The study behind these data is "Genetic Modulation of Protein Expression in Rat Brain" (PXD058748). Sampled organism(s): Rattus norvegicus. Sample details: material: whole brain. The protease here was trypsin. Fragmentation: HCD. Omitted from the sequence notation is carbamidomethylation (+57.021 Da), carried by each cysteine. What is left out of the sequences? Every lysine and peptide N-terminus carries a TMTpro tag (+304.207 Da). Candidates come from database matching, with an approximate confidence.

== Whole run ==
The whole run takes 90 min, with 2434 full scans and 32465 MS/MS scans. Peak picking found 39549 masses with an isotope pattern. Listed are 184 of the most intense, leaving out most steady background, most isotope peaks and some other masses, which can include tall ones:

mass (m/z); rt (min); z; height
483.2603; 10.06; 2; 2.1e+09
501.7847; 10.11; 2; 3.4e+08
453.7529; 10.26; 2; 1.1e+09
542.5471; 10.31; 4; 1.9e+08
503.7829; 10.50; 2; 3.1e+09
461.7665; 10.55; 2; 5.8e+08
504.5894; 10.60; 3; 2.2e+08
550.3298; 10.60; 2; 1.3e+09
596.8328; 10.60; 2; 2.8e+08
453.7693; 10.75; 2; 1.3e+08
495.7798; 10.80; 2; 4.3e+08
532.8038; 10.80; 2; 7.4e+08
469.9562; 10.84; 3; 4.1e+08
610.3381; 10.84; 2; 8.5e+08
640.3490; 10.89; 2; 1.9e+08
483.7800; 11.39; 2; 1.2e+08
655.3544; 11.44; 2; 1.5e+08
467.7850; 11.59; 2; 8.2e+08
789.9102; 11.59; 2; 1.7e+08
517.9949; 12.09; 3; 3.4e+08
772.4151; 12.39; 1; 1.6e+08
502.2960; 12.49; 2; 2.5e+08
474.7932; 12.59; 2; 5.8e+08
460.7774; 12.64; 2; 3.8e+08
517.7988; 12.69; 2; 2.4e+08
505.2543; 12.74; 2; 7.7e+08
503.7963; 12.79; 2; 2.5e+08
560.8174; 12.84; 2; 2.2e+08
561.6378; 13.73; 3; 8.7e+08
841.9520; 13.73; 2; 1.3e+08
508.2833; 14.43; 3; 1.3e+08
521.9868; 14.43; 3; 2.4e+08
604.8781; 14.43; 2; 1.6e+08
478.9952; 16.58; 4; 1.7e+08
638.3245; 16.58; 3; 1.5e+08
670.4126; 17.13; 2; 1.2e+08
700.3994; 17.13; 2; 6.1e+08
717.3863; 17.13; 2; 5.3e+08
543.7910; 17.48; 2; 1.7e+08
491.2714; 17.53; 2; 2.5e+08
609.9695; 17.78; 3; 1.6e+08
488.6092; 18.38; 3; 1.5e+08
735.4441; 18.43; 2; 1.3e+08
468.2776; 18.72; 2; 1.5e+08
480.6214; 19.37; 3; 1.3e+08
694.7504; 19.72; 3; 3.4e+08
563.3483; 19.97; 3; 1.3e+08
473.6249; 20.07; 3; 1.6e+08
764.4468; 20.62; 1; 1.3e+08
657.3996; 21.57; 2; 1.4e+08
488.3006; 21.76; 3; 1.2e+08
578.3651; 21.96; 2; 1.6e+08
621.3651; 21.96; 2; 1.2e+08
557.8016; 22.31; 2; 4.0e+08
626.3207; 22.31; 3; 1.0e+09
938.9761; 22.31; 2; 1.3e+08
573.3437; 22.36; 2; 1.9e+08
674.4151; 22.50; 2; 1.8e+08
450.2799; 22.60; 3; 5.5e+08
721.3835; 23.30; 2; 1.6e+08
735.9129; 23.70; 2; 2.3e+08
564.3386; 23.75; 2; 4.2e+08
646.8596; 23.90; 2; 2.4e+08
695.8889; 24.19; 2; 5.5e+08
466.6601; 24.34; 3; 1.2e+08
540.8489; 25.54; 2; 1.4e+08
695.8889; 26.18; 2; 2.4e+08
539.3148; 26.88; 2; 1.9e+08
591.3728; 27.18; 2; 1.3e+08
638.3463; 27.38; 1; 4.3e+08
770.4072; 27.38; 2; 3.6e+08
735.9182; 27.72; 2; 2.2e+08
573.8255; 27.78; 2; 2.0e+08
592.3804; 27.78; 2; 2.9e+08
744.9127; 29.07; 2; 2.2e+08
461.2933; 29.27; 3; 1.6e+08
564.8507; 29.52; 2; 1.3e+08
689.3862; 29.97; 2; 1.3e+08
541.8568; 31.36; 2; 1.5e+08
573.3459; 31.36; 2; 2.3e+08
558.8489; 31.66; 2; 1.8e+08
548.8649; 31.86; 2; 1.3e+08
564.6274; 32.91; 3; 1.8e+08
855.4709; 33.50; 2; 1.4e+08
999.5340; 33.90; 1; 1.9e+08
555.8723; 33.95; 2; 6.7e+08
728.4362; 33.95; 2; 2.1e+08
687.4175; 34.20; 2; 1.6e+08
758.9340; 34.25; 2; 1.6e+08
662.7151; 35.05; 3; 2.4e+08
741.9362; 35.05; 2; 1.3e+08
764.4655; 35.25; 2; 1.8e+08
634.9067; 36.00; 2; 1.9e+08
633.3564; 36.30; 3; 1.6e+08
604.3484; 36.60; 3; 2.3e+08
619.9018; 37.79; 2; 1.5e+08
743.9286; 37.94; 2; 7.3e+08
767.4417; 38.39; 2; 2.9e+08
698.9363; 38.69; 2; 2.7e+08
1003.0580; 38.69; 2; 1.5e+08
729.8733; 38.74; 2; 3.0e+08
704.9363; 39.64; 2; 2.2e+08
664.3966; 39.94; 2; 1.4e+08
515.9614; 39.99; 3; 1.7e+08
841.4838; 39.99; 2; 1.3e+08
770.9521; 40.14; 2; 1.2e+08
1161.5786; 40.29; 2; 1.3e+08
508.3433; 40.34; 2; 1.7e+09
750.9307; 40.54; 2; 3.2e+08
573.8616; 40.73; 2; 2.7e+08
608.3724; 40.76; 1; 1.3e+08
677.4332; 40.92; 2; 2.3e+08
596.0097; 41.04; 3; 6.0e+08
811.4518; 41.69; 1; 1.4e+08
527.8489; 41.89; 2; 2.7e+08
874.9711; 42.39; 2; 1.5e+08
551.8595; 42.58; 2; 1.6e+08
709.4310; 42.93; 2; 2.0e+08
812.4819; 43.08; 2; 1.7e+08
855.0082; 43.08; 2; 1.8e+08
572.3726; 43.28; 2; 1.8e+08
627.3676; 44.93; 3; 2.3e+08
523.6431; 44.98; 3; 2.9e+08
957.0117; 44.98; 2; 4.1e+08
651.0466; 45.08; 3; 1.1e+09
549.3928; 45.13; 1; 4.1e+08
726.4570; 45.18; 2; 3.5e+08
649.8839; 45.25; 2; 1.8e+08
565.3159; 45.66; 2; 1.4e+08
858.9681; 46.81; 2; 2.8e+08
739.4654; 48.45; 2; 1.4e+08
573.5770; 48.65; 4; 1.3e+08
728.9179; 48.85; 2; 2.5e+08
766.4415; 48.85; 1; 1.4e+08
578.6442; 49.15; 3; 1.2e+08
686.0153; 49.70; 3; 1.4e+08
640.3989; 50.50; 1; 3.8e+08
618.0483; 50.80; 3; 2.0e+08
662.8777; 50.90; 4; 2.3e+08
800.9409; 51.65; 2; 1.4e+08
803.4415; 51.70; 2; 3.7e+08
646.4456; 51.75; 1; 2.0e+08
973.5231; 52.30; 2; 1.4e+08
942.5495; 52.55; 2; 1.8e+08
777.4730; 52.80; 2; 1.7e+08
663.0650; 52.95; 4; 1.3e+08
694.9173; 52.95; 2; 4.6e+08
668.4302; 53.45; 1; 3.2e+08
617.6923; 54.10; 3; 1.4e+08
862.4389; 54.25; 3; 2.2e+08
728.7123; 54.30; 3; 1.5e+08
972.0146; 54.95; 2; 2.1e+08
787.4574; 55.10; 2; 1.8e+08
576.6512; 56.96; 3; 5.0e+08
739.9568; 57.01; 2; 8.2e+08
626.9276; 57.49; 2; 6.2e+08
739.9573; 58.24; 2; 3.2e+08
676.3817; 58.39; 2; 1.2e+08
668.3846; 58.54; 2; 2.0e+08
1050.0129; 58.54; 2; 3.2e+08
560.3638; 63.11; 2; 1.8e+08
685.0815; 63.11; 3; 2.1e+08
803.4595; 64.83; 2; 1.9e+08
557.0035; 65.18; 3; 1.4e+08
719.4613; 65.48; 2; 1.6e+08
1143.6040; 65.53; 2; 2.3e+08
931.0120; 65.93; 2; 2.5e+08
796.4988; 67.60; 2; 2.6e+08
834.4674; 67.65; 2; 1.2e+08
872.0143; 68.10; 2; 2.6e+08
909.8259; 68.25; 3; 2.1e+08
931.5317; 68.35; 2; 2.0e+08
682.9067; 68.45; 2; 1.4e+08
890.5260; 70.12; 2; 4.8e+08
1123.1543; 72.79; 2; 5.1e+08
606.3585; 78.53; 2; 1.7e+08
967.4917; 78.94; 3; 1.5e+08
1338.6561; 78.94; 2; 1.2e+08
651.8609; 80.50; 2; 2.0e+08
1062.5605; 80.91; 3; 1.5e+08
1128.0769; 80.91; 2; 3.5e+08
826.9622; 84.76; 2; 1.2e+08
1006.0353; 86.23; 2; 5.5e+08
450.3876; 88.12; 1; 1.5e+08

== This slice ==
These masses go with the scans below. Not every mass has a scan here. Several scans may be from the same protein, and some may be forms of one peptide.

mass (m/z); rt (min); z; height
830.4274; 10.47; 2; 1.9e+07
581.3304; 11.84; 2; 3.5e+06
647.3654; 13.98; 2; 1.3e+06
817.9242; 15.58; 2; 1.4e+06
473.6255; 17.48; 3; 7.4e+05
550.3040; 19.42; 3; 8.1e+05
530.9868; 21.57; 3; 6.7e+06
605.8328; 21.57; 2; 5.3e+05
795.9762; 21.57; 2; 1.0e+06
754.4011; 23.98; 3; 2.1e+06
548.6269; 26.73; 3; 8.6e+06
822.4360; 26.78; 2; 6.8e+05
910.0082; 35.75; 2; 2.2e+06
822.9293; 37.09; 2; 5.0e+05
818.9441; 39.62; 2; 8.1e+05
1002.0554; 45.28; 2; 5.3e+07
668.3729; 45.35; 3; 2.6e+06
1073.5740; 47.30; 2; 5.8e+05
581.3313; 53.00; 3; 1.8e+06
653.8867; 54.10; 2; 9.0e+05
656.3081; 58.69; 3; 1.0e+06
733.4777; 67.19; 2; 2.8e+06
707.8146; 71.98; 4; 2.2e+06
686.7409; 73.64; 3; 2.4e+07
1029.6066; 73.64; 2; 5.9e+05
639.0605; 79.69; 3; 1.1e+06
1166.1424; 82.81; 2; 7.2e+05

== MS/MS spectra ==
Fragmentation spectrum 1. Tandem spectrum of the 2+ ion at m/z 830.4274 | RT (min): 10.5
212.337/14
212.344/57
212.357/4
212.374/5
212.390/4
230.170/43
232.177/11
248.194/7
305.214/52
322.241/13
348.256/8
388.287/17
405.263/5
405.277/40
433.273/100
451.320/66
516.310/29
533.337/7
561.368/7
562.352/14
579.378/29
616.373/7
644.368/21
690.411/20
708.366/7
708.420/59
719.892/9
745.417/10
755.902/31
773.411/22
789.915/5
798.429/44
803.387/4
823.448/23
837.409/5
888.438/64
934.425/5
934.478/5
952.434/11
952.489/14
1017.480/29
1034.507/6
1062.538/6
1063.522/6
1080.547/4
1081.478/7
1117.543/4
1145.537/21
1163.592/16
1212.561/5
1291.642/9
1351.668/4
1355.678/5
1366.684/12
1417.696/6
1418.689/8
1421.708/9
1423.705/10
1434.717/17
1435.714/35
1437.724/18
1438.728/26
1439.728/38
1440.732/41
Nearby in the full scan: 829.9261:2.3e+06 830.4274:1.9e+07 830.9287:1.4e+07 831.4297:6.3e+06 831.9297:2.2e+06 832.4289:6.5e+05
Putative IDs:
1. QM[+15.9949]QEDEQK: 0.99
Interpreted peaks: b1 433.27 | y1 451.32 | b5-CH4SO 888.44 | y3 708.42 | tag ion 305.21 | p-CH4SO++ 798.43 | a1 405.28 | b2-CH4SO 516.31 | y2 579.38 | b6-CH4SO 1017.48 | y4 823.45 | b4-CH4SO 773.41 | b7-CH4SO 1145.54 | b3-CH4SO 644.37 | y3-H2O 690.41 | y7-CH4SO 1163.59 | y2-NH3 562.35 | y5 952.49 | b5 952.43 | b6 1081.48 | y2-H2O 561.37 | b3 708.37 | y6-H2O 1062.54 | y6-NH3 1063.52 | y5-H2O 934.48 | b4 837.41 | b5-H2O 934.43 | y6 1080.55

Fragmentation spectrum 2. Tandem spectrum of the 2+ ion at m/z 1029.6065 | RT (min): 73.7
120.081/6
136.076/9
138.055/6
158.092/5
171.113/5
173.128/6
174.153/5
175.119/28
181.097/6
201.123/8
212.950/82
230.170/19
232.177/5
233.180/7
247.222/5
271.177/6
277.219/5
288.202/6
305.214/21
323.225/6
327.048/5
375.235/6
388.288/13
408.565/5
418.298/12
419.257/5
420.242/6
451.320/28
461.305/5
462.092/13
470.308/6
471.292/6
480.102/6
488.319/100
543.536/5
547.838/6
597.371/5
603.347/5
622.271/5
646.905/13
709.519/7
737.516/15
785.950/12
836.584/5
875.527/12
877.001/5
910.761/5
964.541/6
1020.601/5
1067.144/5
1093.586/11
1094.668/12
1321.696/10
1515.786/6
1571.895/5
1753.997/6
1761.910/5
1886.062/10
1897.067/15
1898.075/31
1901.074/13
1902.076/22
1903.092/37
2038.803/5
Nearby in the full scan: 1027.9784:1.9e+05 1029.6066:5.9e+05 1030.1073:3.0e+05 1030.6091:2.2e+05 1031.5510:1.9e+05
Putative IDs:
1. KVEEVVYDLSIR: 0.99
Interpreted peaks: y4 488.32 | y1 175.12 | tag ion 305.21 | b1 737.52 | b6++ 646.91 | b4 1094.67 | b8++ 785.95 | y9 1093.59 | y11 1321.70 | imm. Y 136.08 | a1 709.52 | y4-H2O 470.31 | y4-NH3 471.29 | y2-NH3 271.18 | y3 375.24 | b10-NH3 1754.00 | y8 964.54 | y2 288.20 | b10-H2O++ 877.00 | y5 603.35 | y1-NH3 158.09 | b2 836.58 | p-H2O++ 1020.60

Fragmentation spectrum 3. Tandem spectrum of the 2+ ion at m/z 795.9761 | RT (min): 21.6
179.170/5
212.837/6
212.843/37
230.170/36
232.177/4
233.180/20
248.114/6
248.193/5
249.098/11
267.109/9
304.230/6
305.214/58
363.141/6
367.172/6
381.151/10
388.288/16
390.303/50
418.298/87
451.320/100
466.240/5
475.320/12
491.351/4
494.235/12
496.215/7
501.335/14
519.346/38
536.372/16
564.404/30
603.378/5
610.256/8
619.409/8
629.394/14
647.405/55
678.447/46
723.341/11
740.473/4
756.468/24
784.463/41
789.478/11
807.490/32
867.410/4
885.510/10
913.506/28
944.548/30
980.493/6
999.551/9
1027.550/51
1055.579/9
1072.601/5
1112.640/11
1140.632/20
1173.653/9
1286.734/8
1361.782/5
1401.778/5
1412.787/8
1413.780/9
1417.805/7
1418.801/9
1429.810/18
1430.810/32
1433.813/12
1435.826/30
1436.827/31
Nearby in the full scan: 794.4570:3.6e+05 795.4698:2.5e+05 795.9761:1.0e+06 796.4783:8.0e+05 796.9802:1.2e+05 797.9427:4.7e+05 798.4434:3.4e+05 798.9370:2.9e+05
Putative IDs:
1. LFLSDM[+15.9949]IK: 0.85
Interpreted peaks: y1 451.32 | b1 418.30 | tag ion 305.21 | b6 1027.55 | a1 390.30 | b3 678.45 | y2 564.40 | y5 913.51 | b7 1140.63 | a7 1112.64 | y7 1173.65 | a6 999.55

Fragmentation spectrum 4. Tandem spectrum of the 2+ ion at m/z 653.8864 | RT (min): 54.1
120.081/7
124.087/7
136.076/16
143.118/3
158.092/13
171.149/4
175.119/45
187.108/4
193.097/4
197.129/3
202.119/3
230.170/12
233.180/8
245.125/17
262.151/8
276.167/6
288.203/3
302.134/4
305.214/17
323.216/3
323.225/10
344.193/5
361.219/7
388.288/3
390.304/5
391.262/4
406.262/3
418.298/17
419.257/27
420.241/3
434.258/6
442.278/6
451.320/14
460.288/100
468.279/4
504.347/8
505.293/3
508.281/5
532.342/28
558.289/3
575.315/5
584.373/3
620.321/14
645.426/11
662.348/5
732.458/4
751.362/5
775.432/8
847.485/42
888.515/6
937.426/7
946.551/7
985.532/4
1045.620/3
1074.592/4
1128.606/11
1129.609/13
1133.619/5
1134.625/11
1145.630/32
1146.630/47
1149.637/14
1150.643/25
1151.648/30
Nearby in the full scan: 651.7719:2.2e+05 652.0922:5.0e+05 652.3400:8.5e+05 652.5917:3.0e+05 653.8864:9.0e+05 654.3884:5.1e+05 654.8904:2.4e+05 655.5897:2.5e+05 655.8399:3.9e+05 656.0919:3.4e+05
Putative IDs:
1. NILSDVVSR: 0.99
Interpreted peaks: y4 460.29 | y1 175.12 | b5 847.49 | b2 532.34 | b1 419.26 | tag ion 305.21 | y2-NH3 245.13 | y1-NH3 158.09 | b3 645.43 | a2 504.35 | y2 262.15 | y7 775.43 | y3 361.22 | b6 946.55 | y4-H2O 442.28 | y8 888.52 | y6 662.35 | y5 575.32 | y3-NH3 344.19 | a1 391.26 | int VS 187.11 | b4 732.46 | int SDV 302.13 | b7 1045.62 | y5-NH3 558.29

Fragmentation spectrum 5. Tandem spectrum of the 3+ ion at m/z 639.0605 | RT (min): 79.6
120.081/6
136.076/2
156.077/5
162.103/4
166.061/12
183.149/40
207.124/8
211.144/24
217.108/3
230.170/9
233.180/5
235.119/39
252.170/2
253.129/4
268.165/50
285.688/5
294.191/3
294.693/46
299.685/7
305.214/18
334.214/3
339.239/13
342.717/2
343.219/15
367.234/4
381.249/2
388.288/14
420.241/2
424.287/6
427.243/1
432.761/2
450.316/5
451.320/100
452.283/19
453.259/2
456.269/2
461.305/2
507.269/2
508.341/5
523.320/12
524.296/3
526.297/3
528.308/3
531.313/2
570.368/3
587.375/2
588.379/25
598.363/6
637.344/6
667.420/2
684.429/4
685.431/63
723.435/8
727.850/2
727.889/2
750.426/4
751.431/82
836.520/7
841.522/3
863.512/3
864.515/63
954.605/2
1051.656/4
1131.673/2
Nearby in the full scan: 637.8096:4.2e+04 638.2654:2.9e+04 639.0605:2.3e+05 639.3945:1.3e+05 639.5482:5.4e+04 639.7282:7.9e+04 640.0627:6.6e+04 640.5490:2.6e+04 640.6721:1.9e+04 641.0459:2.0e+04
Putative IDs:
1. FADILPLGVPHK: 0.99
Interpreted peaks: y1 451.32 | b4 751.43 | y3 685.43 | b5 864.52 | int PLG 268.17 | y2++ 294.69 | int LP-CO 183.15 | int PH 235.12 | y2 588.38 | int LP 211.14 | b1 452.28 | tag ion 305.21 | y3++ 343.22 | b2 523.32 | a4 723.44 | int PH-CO 207.12 | a5 836.52 | imm. F 120.08 | a1 424.29 | int PLGV 367.23 | y7 1051.66 | y5 841.52 | y2-H2O 570.37 | b8 1131.67 | int LPLG 381.25 | y6 954.61 | y3-H2O 667.42

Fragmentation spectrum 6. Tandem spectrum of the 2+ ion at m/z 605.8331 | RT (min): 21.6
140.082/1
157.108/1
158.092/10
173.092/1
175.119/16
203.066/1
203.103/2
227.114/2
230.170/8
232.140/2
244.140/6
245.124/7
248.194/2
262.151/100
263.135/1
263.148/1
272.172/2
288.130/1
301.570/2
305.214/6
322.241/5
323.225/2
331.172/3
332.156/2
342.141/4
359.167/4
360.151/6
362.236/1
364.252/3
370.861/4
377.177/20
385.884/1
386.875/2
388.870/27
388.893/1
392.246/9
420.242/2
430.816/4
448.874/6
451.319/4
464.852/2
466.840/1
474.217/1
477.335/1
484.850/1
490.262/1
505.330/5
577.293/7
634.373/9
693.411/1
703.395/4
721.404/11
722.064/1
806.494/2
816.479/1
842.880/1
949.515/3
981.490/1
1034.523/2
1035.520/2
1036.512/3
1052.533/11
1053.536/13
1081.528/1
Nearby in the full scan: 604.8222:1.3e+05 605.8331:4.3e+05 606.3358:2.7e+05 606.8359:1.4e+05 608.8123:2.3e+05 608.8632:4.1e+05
Putative IDs:
1. SLESIDSR: 0.99
Interpreted peaks: y2 262.15 | y3 377.18 | y1 175.12 | b4 721.40 | y1-NH3 158.09 | b3 634.37 | b1 392.25 | y2-NH3 245.12 | y5 577.29 | y2-H2O 244.14 | tag ion 305.21 | y3-NH3 360.15 | b2 505.33 | y3-H2O 359.17 | b4-H2O 703.40 | b6 949.52 | a1 364.25 | b5-H2O 816.48 | int DS 203.07 | y4 490.26 | a2 477.34 | y1-H2O 157.11 | a4 693.41

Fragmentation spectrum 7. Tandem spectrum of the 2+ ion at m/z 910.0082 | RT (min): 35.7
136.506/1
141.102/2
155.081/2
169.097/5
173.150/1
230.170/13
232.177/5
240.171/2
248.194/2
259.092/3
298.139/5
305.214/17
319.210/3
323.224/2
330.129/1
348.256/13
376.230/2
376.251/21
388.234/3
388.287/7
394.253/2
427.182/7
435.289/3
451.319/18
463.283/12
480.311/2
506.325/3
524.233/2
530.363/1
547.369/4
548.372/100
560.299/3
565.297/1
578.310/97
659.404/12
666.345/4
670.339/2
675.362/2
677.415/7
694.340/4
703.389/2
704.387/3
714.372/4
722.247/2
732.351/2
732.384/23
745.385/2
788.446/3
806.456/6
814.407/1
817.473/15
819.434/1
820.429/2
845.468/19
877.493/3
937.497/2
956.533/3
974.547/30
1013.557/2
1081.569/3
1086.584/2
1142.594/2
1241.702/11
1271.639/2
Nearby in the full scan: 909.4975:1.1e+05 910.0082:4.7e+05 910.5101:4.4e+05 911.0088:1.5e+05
Putative IDs:
1. ASDPGLPAEEPK: 0.99
Interpreted peaks: y2 548.37 | b3 578.31 | y6 974.55 | b5 732.38 | b1 376.25 | b6 845.47 | y1 451.32 | tag ion 305.21 | a6 817.47 | a1 348.26 | y3-H2O 659.40 | b2 463.28 | y9 1241.70 | y3 677.42 | int PAEE 427.18 | y4 806.46 | int PAE 298.14 | int PA 169.10 | b5-H2O 714.37 | y5 877.49 | y6-H2O 956.53 | b3-H2O 560.30 | y4-H2O 788.45 | int EE 259.09 | a2 435.29 | a5 704.39 | int PG 155.08 | int PAEEP 524.23 | b8 1013.56 | b9 1142.59 | int PA-CO 141.10 | b4 675.36 | b10 1271.64 | y2-H2O 530.36 | int AEE 330.13 | int PGLPAE 565.30

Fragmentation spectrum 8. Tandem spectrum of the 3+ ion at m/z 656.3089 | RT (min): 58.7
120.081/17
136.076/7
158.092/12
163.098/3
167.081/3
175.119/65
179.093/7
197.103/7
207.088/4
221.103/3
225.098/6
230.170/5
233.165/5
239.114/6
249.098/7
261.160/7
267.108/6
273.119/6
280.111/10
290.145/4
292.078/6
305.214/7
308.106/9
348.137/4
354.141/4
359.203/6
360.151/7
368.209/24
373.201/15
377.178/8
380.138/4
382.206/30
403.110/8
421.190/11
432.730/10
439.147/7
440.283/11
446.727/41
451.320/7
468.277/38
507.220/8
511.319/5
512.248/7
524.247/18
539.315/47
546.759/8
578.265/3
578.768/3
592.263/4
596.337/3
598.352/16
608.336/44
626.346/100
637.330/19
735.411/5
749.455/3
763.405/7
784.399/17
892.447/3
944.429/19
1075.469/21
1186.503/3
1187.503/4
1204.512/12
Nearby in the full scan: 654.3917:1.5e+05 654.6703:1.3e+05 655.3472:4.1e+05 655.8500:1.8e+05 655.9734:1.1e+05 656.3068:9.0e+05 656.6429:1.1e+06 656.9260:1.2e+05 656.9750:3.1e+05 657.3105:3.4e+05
Putative IDs:
1. YASHEMCFLFSDR: 0.99
Interpreted peaks: b3 626.35 | y1 175.12 | b2 539.32 | b3-H2O 608.34 | b5++ 446.73 | b1 468.28 | b4++ 382.21 | y8 1075.47 | y7 944.43 | y5 637.33 | y4 524.25 | imm. F 120.08 | y6 784.40 | a3 598.35 | b4-H2O++ 373.20 | y1-NH3 158.09 | y9 1204.51 | int CFL 421.19 | a1 440.28 | int CF-CO 280.11 | int CF 308.11 | y3 377.18 | y4-NH3 507.22 | int MCF 439.15 | tag ion 305.21 | int SH-CO 197.10 | int HE-H2O 249.10 | b6++ 512.25 | y3-NH3 360.15 | int FL 261.16 | b4 763.41 | imm. Y 136.08 | int SH 225.10 | int HE 267.11 | int MC 292.08 | y2-NH3 273.12 | int HE-CO 239.11 | int FL-CO 233.17 | a4 735.41 | a2 511.32 | int SHE 354.14 | b7++ 592.26 | y2 290.15 | y9-H2O M+1 1187.50 | int SH-H2O 207.09 | y9-H2O 1186.50 | b5 892.45

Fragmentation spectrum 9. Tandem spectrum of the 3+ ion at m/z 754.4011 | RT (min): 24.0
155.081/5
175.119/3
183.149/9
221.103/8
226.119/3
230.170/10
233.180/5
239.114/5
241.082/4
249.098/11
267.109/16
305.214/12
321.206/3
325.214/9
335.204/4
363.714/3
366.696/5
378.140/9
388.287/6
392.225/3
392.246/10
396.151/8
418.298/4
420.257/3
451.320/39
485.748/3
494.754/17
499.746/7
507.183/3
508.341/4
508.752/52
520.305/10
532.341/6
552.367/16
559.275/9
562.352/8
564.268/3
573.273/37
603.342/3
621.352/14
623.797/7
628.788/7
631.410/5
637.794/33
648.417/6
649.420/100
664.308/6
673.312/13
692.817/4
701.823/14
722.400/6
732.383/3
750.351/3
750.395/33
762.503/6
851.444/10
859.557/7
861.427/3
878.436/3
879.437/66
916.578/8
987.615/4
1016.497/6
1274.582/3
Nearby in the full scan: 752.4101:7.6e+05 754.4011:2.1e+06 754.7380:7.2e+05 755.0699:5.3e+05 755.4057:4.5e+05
Putative IDs:
1. SQTEEHEEAGPLPTK: 0.99
Interpreted peaks: y3 649.42 | b5 879.44 | b6++ 508.75 | y1 451.32 | b7++ 573.27 | b4 750.40 | b8++ 637.79 | y2 552.37 | int EH 267.11 | b3 621.35 | b10++ 701.82 | b9++ 673.31 | tag ion 305.21 | int EH-H2O 249.10 | b2 520.31 | b1 392.25 | a5 851.44 | int EEH-H2O 378.14 | y3++ 325.21 | y6 916.58 | int EEH 396.15 | y5 859.56 | b6-H2O++ 499.75 | b8-H2O++ 628.79 | b6 1016.50 | y4 762.50 | a4 722.40 | b9-H2O++ 664.31 | int EH-CO 239.11 | int GP 155.08 | y3-H2O 631.41 | y7 987.62 | b10-H2O++ 692.82 | b8 1274.58 | b4-H2O 732.38 | b11++ 750.35 | b5-H2O 861.43 | int AGP 226.12 | b7-H2O++ 564.27 | b3-H2O 603.34

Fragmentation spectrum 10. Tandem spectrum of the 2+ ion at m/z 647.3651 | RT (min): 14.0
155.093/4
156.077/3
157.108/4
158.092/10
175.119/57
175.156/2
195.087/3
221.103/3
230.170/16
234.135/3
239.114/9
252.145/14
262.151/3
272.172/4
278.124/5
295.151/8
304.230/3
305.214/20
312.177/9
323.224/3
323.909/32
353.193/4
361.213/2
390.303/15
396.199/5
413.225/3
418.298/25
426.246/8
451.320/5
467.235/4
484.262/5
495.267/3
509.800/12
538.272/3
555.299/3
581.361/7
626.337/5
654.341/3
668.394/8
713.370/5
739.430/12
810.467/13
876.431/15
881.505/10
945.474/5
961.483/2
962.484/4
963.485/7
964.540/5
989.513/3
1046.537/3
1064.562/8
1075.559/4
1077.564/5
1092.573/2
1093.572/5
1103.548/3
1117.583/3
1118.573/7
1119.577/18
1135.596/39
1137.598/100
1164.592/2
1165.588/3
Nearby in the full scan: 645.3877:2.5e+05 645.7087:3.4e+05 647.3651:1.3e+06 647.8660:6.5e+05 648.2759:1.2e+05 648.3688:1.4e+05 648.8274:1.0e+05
Putative IDs:
1. LYSAAATHR: 0.99
Interpreted peaks: y1 175.12 | b1 418.30 | tag ion 305.21 | y8 876.43 | a1 390.30 | b5 810.47 | b4 739.43 | b6 881.51 | y1-NH3 158.09 | y2 312.18 | b3 668.39 | y2-NH3 295.15 | b2 581.36 | b7-H2O 964.54 | y7 713.37 | y3-NH3 396.20 | y4 484.26 | y6 626.34 | y1-H2O 157.11 | y4-NH3 467.24 | y3 413.23 | y5-NH3 538.27 | y5 555.30

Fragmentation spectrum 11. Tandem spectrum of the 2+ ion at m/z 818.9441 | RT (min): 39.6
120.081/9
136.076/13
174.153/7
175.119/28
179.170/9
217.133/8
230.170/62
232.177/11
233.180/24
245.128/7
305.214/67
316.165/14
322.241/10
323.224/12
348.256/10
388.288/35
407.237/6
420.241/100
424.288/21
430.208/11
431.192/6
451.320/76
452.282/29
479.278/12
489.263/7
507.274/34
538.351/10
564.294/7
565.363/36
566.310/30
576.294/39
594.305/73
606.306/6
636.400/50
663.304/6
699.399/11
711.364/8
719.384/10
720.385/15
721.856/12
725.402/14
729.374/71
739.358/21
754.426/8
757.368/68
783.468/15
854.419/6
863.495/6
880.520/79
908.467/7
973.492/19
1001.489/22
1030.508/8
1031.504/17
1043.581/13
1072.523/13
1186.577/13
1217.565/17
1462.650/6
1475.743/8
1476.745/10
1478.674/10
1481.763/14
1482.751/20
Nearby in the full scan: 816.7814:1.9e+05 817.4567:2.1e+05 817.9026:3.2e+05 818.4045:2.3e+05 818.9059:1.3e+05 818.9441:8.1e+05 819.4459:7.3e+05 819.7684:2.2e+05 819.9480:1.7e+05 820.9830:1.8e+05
Putative IDs:
1. DSSYPFANK: 0.99
Interpreted peaks: b1 420.24 | y5 880.52 | y1 451.32 | b3 594.31 | a4 729.37 | b4 757.37 | tag ion 305.21 | y3 636.40 | b3-H2O 576.29 | y2 565.36 | b2 507.27 | a3 566.31 | b6 1001.49 | b4-H2O 739.36 | a6 973.49 | y4 783.47 | int PFA 316.17 | b8 1186.58 | b7 1072.52 | y6 1043.58 | imm. Y 136.08 | a2 479.28 | int PFAN 430.21 | imm. F 120.08 | int PF-CO 217.13 | b2-H2O 489.26 | int PF 245.13 | b5 854.42 | y5-NH3 863.50

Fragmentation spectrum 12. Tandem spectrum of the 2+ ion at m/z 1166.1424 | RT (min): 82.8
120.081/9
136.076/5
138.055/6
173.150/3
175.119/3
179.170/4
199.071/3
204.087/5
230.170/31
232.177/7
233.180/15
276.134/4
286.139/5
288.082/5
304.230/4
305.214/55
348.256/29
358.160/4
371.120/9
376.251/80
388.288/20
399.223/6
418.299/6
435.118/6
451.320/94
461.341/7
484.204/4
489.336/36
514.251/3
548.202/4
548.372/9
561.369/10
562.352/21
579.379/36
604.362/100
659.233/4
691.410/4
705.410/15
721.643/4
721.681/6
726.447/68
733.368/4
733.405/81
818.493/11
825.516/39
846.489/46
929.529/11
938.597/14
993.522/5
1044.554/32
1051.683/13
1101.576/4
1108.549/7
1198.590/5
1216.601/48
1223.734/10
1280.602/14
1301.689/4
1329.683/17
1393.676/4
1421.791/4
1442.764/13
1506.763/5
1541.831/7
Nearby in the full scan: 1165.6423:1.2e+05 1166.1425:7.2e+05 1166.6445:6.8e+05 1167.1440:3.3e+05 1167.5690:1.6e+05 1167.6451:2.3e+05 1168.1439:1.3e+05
Putative IDs:
1. ALDELM[+15.9949]DGDIIVFQK: 0.99
Interpreted peaks: b3 604.36 | y1 451.32 | b4 733.41 | b1 376.25 | y3 726.45 | tag ion 305.21 | b9-CH4SO 1216.60 | b5 846.49 | y4 825.52 | y2 579.38 | b2 489.34 | b7-CH4SO 1044.55 | a1 348.26 | y2-NH3 562.35 | b10-CH4SO 1329.68 | a4 705.41 | b9 1280.60 | y5 938.60 | y6 1051.68 | b11-CH4SO 1442.76 | a5 818.49 | b6-CH4SO 929.53 | y2-H2O 561.37 | y8 1223.73 | imm. F 120.08 | b12-CH4SO 1541.83 | a2 461.34 | b7 1108.55 | int M[+15.9949]DGD 435.12 | int GDII 399.22 | int GDI 286.14 | b11 1506.76 | int DGD 288.08 | b6 993.52 | b10 1393.68 | int LDE 358.16 | b8-CH4SO 1101.58 | int FQ 276.13 | y10-CH4SO 1421.79

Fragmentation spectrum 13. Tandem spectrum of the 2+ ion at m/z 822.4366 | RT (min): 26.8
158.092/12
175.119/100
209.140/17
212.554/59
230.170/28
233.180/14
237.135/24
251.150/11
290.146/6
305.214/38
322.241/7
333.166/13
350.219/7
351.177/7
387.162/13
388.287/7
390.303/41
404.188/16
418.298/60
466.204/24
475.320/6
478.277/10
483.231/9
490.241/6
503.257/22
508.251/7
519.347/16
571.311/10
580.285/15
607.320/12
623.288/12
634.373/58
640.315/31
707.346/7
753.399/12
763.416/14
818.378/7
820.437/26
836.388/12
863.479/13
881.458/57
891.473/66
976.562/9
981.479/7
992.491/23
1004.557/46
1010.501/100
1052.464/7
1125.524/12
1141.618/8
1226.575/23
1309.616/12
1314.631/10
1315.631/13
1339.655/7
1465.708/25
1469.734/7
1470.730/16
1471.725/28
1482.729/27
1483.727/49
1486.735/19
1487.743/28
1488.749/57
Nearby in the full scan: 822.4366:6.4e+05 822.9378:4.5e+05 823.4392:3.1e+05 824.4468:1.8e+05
Putative IDs:
1. LTDEGAIHVNDR: 0.99
Interpreted peaks: y1 175.12 | y9 1010.50 | b6 891.47 | b1 418.30 | b3 634.37 | y8 881.46 | b7 1004.56 | a1 390.30 | tag ion 305.21 | y5 640.32 | b5 820.44 | int HVND 466.20 | int HV 237.14 | y9-H2O 992.49 | y11 1226.58 | y4 503.26 | int HV-CO 209.14 | y3 404.19 | b2 519.35 | b4 763.42 | a6 863.48 | y3-NH3 387.16 | y5-NH3 623.29 | y1-NH3 158.09 | y10 1125.52 | y6 753.40 | int IH 251.15 | b8++ 571.31 | a7 976.56 | b8 1141.62 | int IHV 350.22 | int HVN 351.18 | y2 290.15

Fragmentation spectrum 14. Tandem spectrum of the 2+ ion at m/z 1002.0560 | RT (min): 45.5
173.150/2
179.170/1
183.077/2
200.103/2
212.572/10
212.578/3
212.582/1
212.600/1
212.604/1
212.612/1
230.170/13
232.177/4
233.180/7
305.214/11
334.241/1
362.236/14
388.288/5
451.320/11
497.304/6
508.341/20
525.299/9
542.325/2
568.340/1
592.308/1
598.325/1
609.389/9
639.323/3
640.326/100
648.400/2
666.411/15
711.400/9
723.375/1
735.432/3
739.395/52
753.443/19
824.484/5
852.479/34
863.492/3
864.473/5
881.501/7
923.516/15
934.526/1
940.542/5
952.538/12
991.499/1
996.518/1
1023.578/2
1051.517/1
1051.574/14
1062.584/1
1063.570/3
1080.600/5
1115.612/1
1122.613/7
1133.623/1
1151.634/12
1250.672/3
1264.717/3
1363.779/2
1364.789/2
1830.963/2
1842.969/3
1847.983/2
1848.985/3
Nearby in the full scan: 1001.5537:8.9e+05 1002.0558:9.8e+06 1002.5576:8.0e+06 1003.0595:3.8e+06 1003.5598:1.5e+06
Putative IDs:
1. GYDVIAQAQSGTGK: 0.99
Interpreted peaks: b3 640.33 | b4 739.40 | b5 852.48 | y2 508.34 | y5 753.44 | b6 923.52 | y4 666.41 | b1 362.24 | b7 1051.57 | y7 952.54 | y9 1151.63 | y1 451.32 | tag ion 305.21 | y3 609.39 | b2 525.30 | a4 711.40 | b8 1122.61 | y6 881.50 | a2 497.30 | y6-NH3 864.47 | a5 824.48 | y8 1080.60 | y8-NH3 1063.57 | b9 1250.67 | y6-H2O 863.49 | y10 1264.72 | y5-H2O 735.43 | int AQ 200.10 | y4-H2O 648.40 | y11 M+1 1364.79 | a7 1023.58 | y11 1363.78 | y8-H2O 1062.58 | y9-H2O 1133.62 | y7-H2O 934.53 | a1 334.24

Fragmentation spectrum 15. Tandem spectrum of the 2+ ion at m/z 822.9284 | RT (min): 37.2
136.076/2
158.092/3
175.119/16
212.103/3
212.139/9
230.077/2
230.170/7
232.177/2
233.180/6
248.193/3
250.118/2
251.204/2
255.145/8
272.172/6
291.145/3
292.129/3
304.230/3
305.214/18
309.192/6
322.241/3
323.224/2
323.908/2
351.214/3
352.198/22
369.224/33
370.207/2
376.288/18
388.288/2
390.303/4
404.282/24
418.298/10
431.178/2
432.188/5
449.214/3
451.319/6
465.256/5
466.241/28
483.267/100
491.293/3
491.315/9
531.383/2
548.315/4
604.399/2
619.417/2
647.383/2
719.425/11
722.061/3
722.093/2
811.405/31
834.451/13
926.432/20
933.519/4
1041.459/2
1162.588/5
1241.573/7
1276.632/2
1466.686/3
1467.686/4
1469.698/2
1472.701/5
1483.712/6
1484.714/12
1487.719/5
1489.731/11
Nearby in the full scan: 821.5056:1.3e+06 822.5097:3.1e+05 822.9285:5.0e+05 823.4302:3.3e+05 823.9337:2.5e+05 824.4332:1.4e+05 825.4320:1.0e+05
Putative IDs:
1. VSLDDVNDNPPR: 0.99
Interpreted peaks: y4 483.27 | y3 369.22 | y7 811.41 | y4-NH3 466.24 | b1 404.28 | y3-NH3 352.20 | y8 926.43 | a1 376.29 | tag ion 305.21 | y1 175.12 | b5 834.45 | b4 719.43 | b2 491.32 | y2-NH3 255.15 | y11 1241.57 | y2 272.17 | b8 1162.59 | y4-H2O 465.26 | b6 933.52 | y3-H2O 351.21 | y1-NH3 158.09 | int NP 212.10 | y9 1041.46 | b9 1276.63 | int ND 230.08 | b3 604.40 | int SLDD 431.18

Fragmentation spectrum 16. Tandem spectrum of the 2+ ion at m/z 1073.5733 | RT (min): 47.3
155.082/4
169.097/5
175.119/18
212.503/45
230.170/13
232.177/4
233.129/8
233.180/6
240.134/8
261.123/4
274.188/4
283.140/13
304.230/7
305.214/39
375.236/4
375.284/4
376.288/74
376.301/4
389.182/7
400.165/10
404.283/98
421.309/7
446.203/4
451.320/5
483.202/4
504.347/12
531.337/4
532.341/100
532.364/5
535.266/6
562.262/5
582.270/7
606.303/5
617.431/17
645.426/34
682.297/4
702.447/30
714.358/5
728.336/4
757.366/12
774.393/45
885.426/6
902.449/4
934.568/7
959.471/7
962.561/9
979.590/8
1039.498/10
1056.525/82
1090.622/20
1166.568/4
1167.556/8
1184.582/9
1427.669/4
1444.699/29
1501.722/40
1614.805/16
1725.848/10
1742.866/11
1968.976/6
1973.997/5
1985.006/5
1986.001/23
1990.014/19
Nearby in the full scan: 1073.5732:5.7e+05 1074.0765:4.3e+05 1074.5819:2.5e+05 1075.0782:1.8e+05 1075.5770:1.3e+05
Putative IDs:
1. VQLGPYQPGQPAACTVR: 0.99
Interpreted peaks: b2 532.34 | b1 404.28 | y10 1056.53 | a1 376.29 | y7 774.39 | y14 1501.72 | tag ion 305.21 | b3 645.43 | b4 702.45 | y13 1444.70 | b7 1090.62 | y1 175.12 | a3 617.43 | y15 1614.81 | int QPG 283.14 | a2 504.35 | y7-NH3 757.37 | y16 1742.87 | y10-NH3 1039.50 | y16-NH3 1725.85 | int PAAC 400.17 | y11 1184.58 | b6 962.56 | int PY-CO 233.13 | y11-NH3 1167.56 | int PAA 240.13 | y9 959.47 | a6 934.57 | int PYQ 389.18 | y4 535.27 | y8-NH3 885.43 | int PA 169.10 | y5 606.30 | y11-H2O 1166.57 | int GP 155.08 | int GPYQ 446.20 | int PY 261.12 | y8 902.45 | y2 274.19 | y3 375.24 | y13-NH3 1427.67

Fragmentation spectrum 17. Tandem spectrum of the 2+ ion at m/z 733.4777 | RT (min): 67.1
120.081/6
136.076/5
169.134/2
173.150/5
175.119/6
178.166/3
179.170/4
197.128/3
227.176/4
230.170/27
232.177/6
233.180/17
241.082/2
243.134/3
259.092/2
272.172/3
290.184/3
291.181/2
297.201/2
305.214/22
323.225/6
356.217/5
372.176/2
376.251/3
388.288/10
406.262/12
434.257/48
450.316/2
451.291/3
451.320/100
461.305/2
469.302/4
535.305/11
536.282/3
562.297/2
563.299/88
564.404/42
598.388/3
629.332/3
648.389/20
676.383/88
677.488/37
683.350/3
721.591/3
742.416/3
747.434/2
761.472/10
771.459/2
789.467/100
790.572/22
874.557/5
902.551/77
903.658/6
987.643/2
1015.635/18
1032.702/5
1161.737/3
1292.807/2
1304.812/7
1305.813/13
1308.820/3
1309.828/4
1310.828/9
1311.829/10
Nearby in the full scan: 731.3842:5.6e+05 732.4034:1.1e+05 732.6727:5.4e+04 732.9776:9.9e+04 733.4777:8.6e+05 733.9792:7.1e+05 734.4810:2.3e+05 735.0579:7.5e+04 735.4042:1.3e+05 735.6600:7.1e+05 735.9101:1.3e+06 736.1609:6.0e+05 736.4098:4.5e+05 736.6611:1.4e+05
Putative IDs:
1. EEILLIK: 0.90
2. EELILIK: 0.10
Leucine and isoleucine cannot be told apart here.
Interpreted peaks (first sequence): y1 451.32 | b4 789.47 | b2 563.30 | b3 676.38 | b5 902.55 | b1 434.26 | y2 564.40 | y3 677.49 | y4 790.57 | tag ion 305.21 | a3 648.39 | b6 1015.64 | a1 406.26 | a2 535.31 | a4 761.47 | y5 903.66 | a5 874.56 | int EIL 356.22 | y6 1032.70 | int EILL 469.30 | int IL 227.18 | int EI 243.13 | b4-H2O 771.46 | a6 987.64

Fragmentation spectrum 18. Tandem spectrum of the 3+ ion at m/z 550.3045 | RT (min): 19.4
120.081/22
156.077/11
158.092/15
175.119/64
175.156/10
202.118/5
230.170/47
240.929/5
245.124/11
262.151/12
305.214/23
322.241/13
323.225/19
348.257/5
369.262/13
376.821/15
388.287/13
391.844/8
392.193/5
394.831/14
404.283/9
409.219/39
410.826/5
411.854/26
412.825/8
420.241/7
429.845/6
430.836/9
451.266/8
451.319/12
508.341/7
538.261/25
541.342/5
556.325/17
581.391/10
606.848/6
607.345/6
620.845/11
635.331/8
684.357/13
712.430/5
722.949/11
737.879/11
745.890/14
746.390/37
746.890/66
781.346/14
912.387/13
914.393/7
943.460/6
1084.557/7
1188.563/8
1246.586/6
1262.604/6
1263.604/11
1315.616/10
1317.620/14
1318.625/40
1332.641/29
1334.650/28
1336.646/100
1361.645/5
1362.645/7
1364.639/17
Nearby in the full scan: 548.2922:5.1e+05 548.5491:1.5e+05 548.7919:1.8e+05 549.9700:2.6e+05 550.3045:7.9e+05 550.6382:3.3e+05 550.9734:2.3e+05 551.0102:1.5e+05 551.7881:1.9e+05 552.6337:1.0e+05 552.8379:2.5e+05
Putative IDs:
1. KMGGEEFSR: 0.99
Interpreted peaks: y1 175.12 | y3 409.22 | y4 538.26 | tag ion 305.21 | imm. F 120.08 | b5++ 556.33 | y1-NH3 158.09 | y7 781.35 | y8 912.39 | b1++ 369.26 | y2 262.15 | b6++ 620.85 | y2-NH3 245.12 | y3-NH3 392.19

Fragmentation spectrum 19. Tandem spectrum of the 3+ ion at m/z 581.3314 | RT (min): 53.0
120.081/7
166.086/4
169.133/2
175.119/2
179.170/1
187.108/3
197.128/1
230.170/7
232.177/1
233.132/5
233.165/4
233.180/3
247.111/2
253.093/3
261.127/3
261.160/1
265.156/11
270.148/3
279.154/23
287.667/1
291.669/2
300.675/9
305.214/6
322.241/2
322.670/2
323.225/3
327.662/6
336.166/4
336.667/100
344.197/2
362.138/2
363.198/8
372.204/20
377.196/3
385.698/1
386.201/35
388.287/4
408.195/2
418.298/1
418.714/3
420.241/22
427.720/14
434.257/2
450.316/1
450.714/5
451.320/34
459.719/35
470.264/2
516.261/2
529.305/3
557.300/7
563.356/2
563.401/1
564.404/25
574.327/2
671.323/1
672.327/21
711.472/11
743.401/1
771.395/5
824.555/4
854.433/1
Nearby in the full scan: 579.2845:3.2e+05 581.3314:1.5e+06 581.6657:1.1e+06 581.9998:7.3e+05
Putative IDs:
1. DHDVM[+15.9949]LFLK: 0.99
Interpreted peaks: b3++ 336.67 | b4++ 386.20 | b5++ 459.72 | y1 451.32 | y2 564.40 | b2++ 279.15 | b1 420.24 | b3 672.33 | y3 711.47 | imm. F 120.08 | b2 557.30 | tag ion 305.21 | b3-H2O++ 327.66 | b4 771.40 | int M[+15.9949]L-CO 233.13 | b5-H2O++ 450.71 | y4 824.56 | int LF-CO 233.17 | a2 529.31 | b4-H2O++ 377.20 | int HD 253.09 | b2-H2O++ 270.15 | int M[+15.9949]L 261.13 | int VM[+15.9949] 247.11 | int M[+15.9949]LF 408.20 | b6++ 516.26 | int DVM[+15.9949] 362.14 | a4 743.40 | b5-CH4SO 854.43 | int LF 261.16

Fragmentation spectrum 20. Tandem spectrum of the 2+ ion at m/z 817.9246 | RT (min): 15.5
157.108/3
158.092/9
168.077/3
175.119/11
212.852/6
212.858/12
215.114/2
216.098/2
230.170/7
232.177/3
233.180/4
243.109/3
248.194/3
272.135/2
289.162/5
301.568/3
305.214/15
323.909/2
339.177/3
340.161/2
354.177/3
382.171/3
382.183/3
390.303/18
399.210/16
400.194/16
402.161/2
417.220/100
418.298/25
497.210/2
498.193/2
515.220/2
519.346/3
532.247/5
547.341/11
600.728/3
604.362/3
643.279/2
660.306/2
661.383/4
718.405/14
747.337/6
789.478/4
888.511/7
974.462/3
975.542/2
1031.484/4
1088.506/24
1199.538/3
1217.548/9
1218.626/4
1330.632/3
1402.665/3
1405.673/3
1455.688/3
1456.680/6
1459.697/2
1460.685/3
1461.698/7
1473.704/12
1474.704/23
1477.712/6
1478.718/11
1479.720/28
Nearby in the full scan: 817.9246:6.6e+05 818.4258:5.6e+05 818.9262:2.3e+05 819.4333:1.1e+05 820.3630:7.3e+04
Putative IDs:
1. LEGGGVASQDQGGR: 0.99
Interpreted peaks: y4 417.22 | b1 418.30 | y12 1088.51 | a1 390.30 | y4-H2O 399.21 | y4-NH3 400.19 | tag ion 305.21 | b5 718.41 | y1 175.12 | b2 547.34 | y1-NH3 158.09 | y13 1217.55 | b7 888.51 | y7 747.34 | y3 289.16 | y5 532.25 | b10 1218.63 | y11 1031.48 | b4 661.38 | y13-H2O 1199.54 | b3 604.36 | y10 974.46 | a2 519.35 | y1-H2O 157.11 | int QGG 243.11 | y3-NH3 272.14 | y5-NH3 515.22 | b8 975.54 | y6-NH3 643.28 | int SQ 216.10 | y2-NH3 215.11 | y6 660.31 | int ASQD 402.16

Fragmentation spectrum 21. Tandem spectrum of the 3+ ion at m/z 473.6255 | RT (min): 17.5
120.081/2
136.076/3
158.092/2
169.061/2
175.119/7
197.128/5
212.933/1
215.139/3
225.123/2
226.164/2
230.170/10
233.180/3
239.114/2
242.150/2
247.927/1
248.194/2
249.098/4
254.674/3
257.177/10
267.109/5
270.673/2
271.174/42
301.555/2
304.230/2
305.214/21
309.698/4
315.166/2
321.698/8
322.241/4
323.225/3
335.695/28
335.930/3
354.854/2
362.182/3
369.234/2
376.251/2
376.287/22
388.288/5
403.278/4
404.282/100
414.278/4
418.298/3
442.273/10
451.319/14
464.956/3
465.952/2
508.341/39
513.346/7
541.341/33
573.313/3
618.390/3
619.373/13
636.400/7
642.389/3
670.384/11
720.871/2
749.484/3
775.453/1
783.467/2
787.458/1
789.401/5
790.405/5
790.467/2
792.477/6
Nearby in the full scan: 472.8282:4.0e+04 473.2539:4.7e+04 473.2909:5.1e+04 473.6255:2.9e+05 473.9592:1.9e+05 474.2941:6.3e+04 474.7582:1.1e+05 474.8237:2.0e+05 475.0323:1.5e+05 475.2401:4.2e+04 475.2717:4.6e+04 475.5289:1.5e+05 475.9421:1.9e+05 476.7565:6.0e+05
Putative IDs:
1. VHELQGK: 0.99
Interpreted peaks: b1 404.28 | b2++ 271.17 | y2 508.34 | b2 541.34 | b3++ 335.70 | a1 376.29 | tag ion 305.21 | y1 451.32 | y3-NH3 619.37 | b3 670.38 | a2 513.35 | y3 636.40 | int HE 267.11 | int HE-H2O 249.10 | y4 749.48 | a3 642.39 | y3-H2O 618.39 | y2++ 254.67 | int HE-CO 239.11 | int LQ 242.15 | y1++ 226.16 | b4 783.47

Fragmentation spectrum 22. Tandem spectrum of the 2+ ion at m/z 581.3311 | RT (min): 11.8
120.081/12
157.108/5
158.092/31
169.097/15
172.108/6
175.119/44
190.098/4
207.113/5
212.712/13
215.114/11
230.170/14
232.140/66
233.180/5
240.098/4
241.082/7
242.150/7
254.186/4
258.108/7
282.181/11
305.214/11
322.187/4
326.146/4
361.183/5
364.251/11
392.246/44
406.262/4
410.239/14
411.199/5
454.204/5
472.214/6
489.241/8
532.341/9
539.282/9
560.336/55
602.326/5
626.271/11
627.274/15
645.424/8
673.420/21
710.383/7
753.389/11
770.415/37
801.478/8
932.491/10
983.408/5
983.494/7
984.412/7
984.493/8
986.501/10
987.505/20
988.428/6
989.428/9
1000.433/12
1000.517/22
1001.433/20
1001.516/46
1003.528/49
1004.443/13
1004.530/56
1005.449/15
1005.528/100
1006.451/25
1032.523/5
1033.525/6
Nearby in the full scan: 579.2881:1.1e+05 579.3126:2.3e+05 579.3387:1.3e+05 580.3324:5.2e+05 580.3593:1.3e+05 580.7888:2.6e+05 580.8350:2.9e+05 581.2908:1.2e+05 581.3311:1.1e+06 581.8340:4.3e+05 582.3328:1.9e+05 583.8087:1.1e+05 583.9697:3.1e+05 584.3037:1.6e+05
Putative IDs:
1. SPAIQEGR: 0.99
Interpreted peaks: y2 232.14 | b3 560.34 | b1 392.25 | y1 175.12 | y7 770.42 | y1-NH3 158.09 | b4 673.42 | int PAIQ 410.24 | y2-NH3 215.11 | a1 364.25 | tag ion 305.21 | int PAI 282.18 | y7-NH3 753.39 | int PAIQE 539.28 | a3 532.34 | y4 489.24 | a4 645.42 | b5 801.48 | y4-NH3 472.21 | y3 361.18 | y5 602.33 | y1-H2O 157.11

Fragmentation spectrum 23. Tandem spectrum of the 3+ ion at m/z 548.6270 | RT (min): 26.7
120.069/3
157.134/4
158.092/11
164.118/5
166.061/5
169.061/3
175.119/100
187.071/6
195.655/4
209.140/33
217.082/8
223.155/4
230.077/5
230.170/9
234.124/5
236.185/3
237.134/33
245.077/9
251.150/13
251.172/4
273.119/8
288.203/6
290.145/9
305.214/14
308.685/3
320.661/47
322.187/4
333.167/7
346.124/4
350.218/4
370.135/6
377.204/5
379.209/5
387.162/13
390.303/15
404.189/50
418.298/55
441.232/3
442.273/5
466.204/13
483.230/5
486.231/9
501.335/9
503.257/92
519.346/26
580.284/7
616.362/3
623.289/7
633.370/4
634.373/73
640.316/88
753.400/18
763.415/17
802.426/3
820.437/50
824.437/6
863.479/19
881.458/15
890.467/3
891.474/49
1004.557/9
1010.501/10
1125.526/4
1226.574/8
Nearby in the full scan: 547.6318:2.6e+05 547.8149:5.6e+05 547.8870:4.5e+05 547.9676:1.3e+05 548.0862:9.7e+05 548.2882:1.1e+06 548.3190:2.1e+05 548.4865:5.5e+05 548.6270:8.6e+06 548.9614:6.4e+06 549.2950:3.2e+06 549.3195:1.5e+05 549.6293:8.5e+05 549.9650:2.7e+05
The same neutral mass as scan 13, in a different charge state and at about the same time. Recurring here: that scan's y3, y4, y5, y6, y8, y9, y10 and y11.
Putative IDs:
1. LTDEGAIHVNDR: 0.99
Interpreted peaks: y1 175.12 | y4 503.26 | y5 640.32 | b3 634.37 | b1 418.30 | b5 820.44 | y3 404.19 | b6 891.47 | y5++ 320.66 | int HV 237.13 | int HV-CO 209.14 | b2 519.35 | a6 863.48 | y6 753.40 | b4 763.42 | a1 390.30 | y8 881.46 | tag ion 305.21 | y3-NH3 387.16 | int HVND 466.20 | int IH 251.15 | y1-NH3 158.09 | y9 1010.50 | y2 290.15 | int DE 245.08 | y4-NH3 486.23 | b2-H2O 501.34 | b7 1004.56 | y2-NH3 273.12 | y11 1226.57 | int TD 217.08 | y5-NH3 623.29 | y7 824.44 | int EG 187.07 | int GAIH 379.21 | int ND 230.08 | y6++ 377.20 | int IH-CO 223.16 | y10 1125.53 | int TDE 346.12 | int IHV 350.22 | int AIH 322.19 | b3-H2O 616.36 | int EG-H2O 169.06 | b5-H2O 802.43 | y8++ 441.23

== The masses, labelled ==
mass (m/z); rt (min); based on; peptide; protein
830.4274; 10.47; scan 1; QM[+15.9949]QEDEQK; Palm
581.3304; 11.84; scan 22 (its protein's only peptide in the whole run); SPAIQEGR; Arfgef3 (rests on one peptide)
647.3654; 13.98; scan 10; LYSAAATHR; Atl1
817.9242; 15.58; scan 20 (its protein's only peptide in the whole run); LEGGGVASQDQGGR; Safb2 (rests on one peptide)
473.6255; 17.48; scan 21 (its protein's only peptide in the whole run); VHELQGK; Elp1 (rests on one peptide)
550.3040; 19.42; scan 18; KMGGEEFSR; Atl1
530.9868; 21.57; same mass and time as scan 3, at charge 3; LFLSDM[+15.9949]IK; Nbea
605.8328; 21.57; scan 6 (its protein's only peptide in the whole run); SLESIDSR; Rpl30l1 (rests on one peptide)
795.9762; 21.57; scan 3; LFLSDM[+15.9949]IK; Nbea
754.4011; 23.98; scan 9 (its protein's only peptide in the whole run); SQTEEHEEAGPLPTK; Tmem59 (rests on one peptide)
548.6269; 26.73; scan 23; LTDEGAIHVNDR; Sec24b
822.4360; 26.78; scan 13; LTDEGAIHVNDR; Sec24b
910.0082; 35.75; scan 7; ASDPGLPAEEPK; Cad
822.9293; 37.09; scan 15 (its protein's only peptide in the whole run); VSLDDVNDNPPR; Fat1 (rests on one peptide)
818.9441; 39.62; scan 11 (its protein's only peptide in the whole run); DSSYPFANK; Zmym4 (rests on one peptide)
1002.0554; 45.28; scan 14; GYDVIAQAQSGTGK; Eif4a1
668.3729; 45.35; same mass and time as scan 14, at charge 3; GYDVIAQAQSGTGK; Eif4a1
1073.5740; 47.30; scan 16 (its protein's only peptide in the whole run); VQLGPYQPGQPAACTVR; Frmd8 (rests on one peptide)
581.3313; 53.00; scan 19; DHDVM[+15.9949]LFLK; Usp7
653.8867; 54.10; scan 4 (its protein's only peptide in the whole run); NILSDVVSR; Aox3 (rests on one peptide)
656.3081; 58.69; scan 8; YASHEMCFLFSDR; Adsl
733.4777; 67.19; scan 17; EEILLIK; Cad
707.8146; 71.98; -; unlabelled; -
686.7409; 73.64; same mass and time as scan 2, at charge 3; KVEEVVYDLSIR; Tsn
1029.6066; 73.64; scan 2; KVEEVVYDLSIR; Tsn
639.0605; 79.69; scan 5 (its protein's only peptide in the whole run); FADILPLGVPHK; Cyp2d4 (rests on one peptide)
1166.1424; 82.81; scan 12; ALDELM[+15.9949]DGDIIVFQK; Usp7

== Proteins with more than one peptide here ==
- Scans 7 and 17: 2 peptides of Multifunctional protein CAD (Cad, A6HA81). These scans cover residues 1698-1704 and 1945-1956 of its 2312 residues.
- Scans 10 and 18: 2 peptides of Atlastin-1 (Atl1, Q6PST4). These scans cover residues 407-415 and 527-535 of its 558 residues.
- Scans 12 and 19: 2 peptides of Ubiquitin carboxyl-terminal hydrolase 7 (Usp7, Q4VSI4). These scans cover residues 683-691 and 757-771 of its 1103 residues.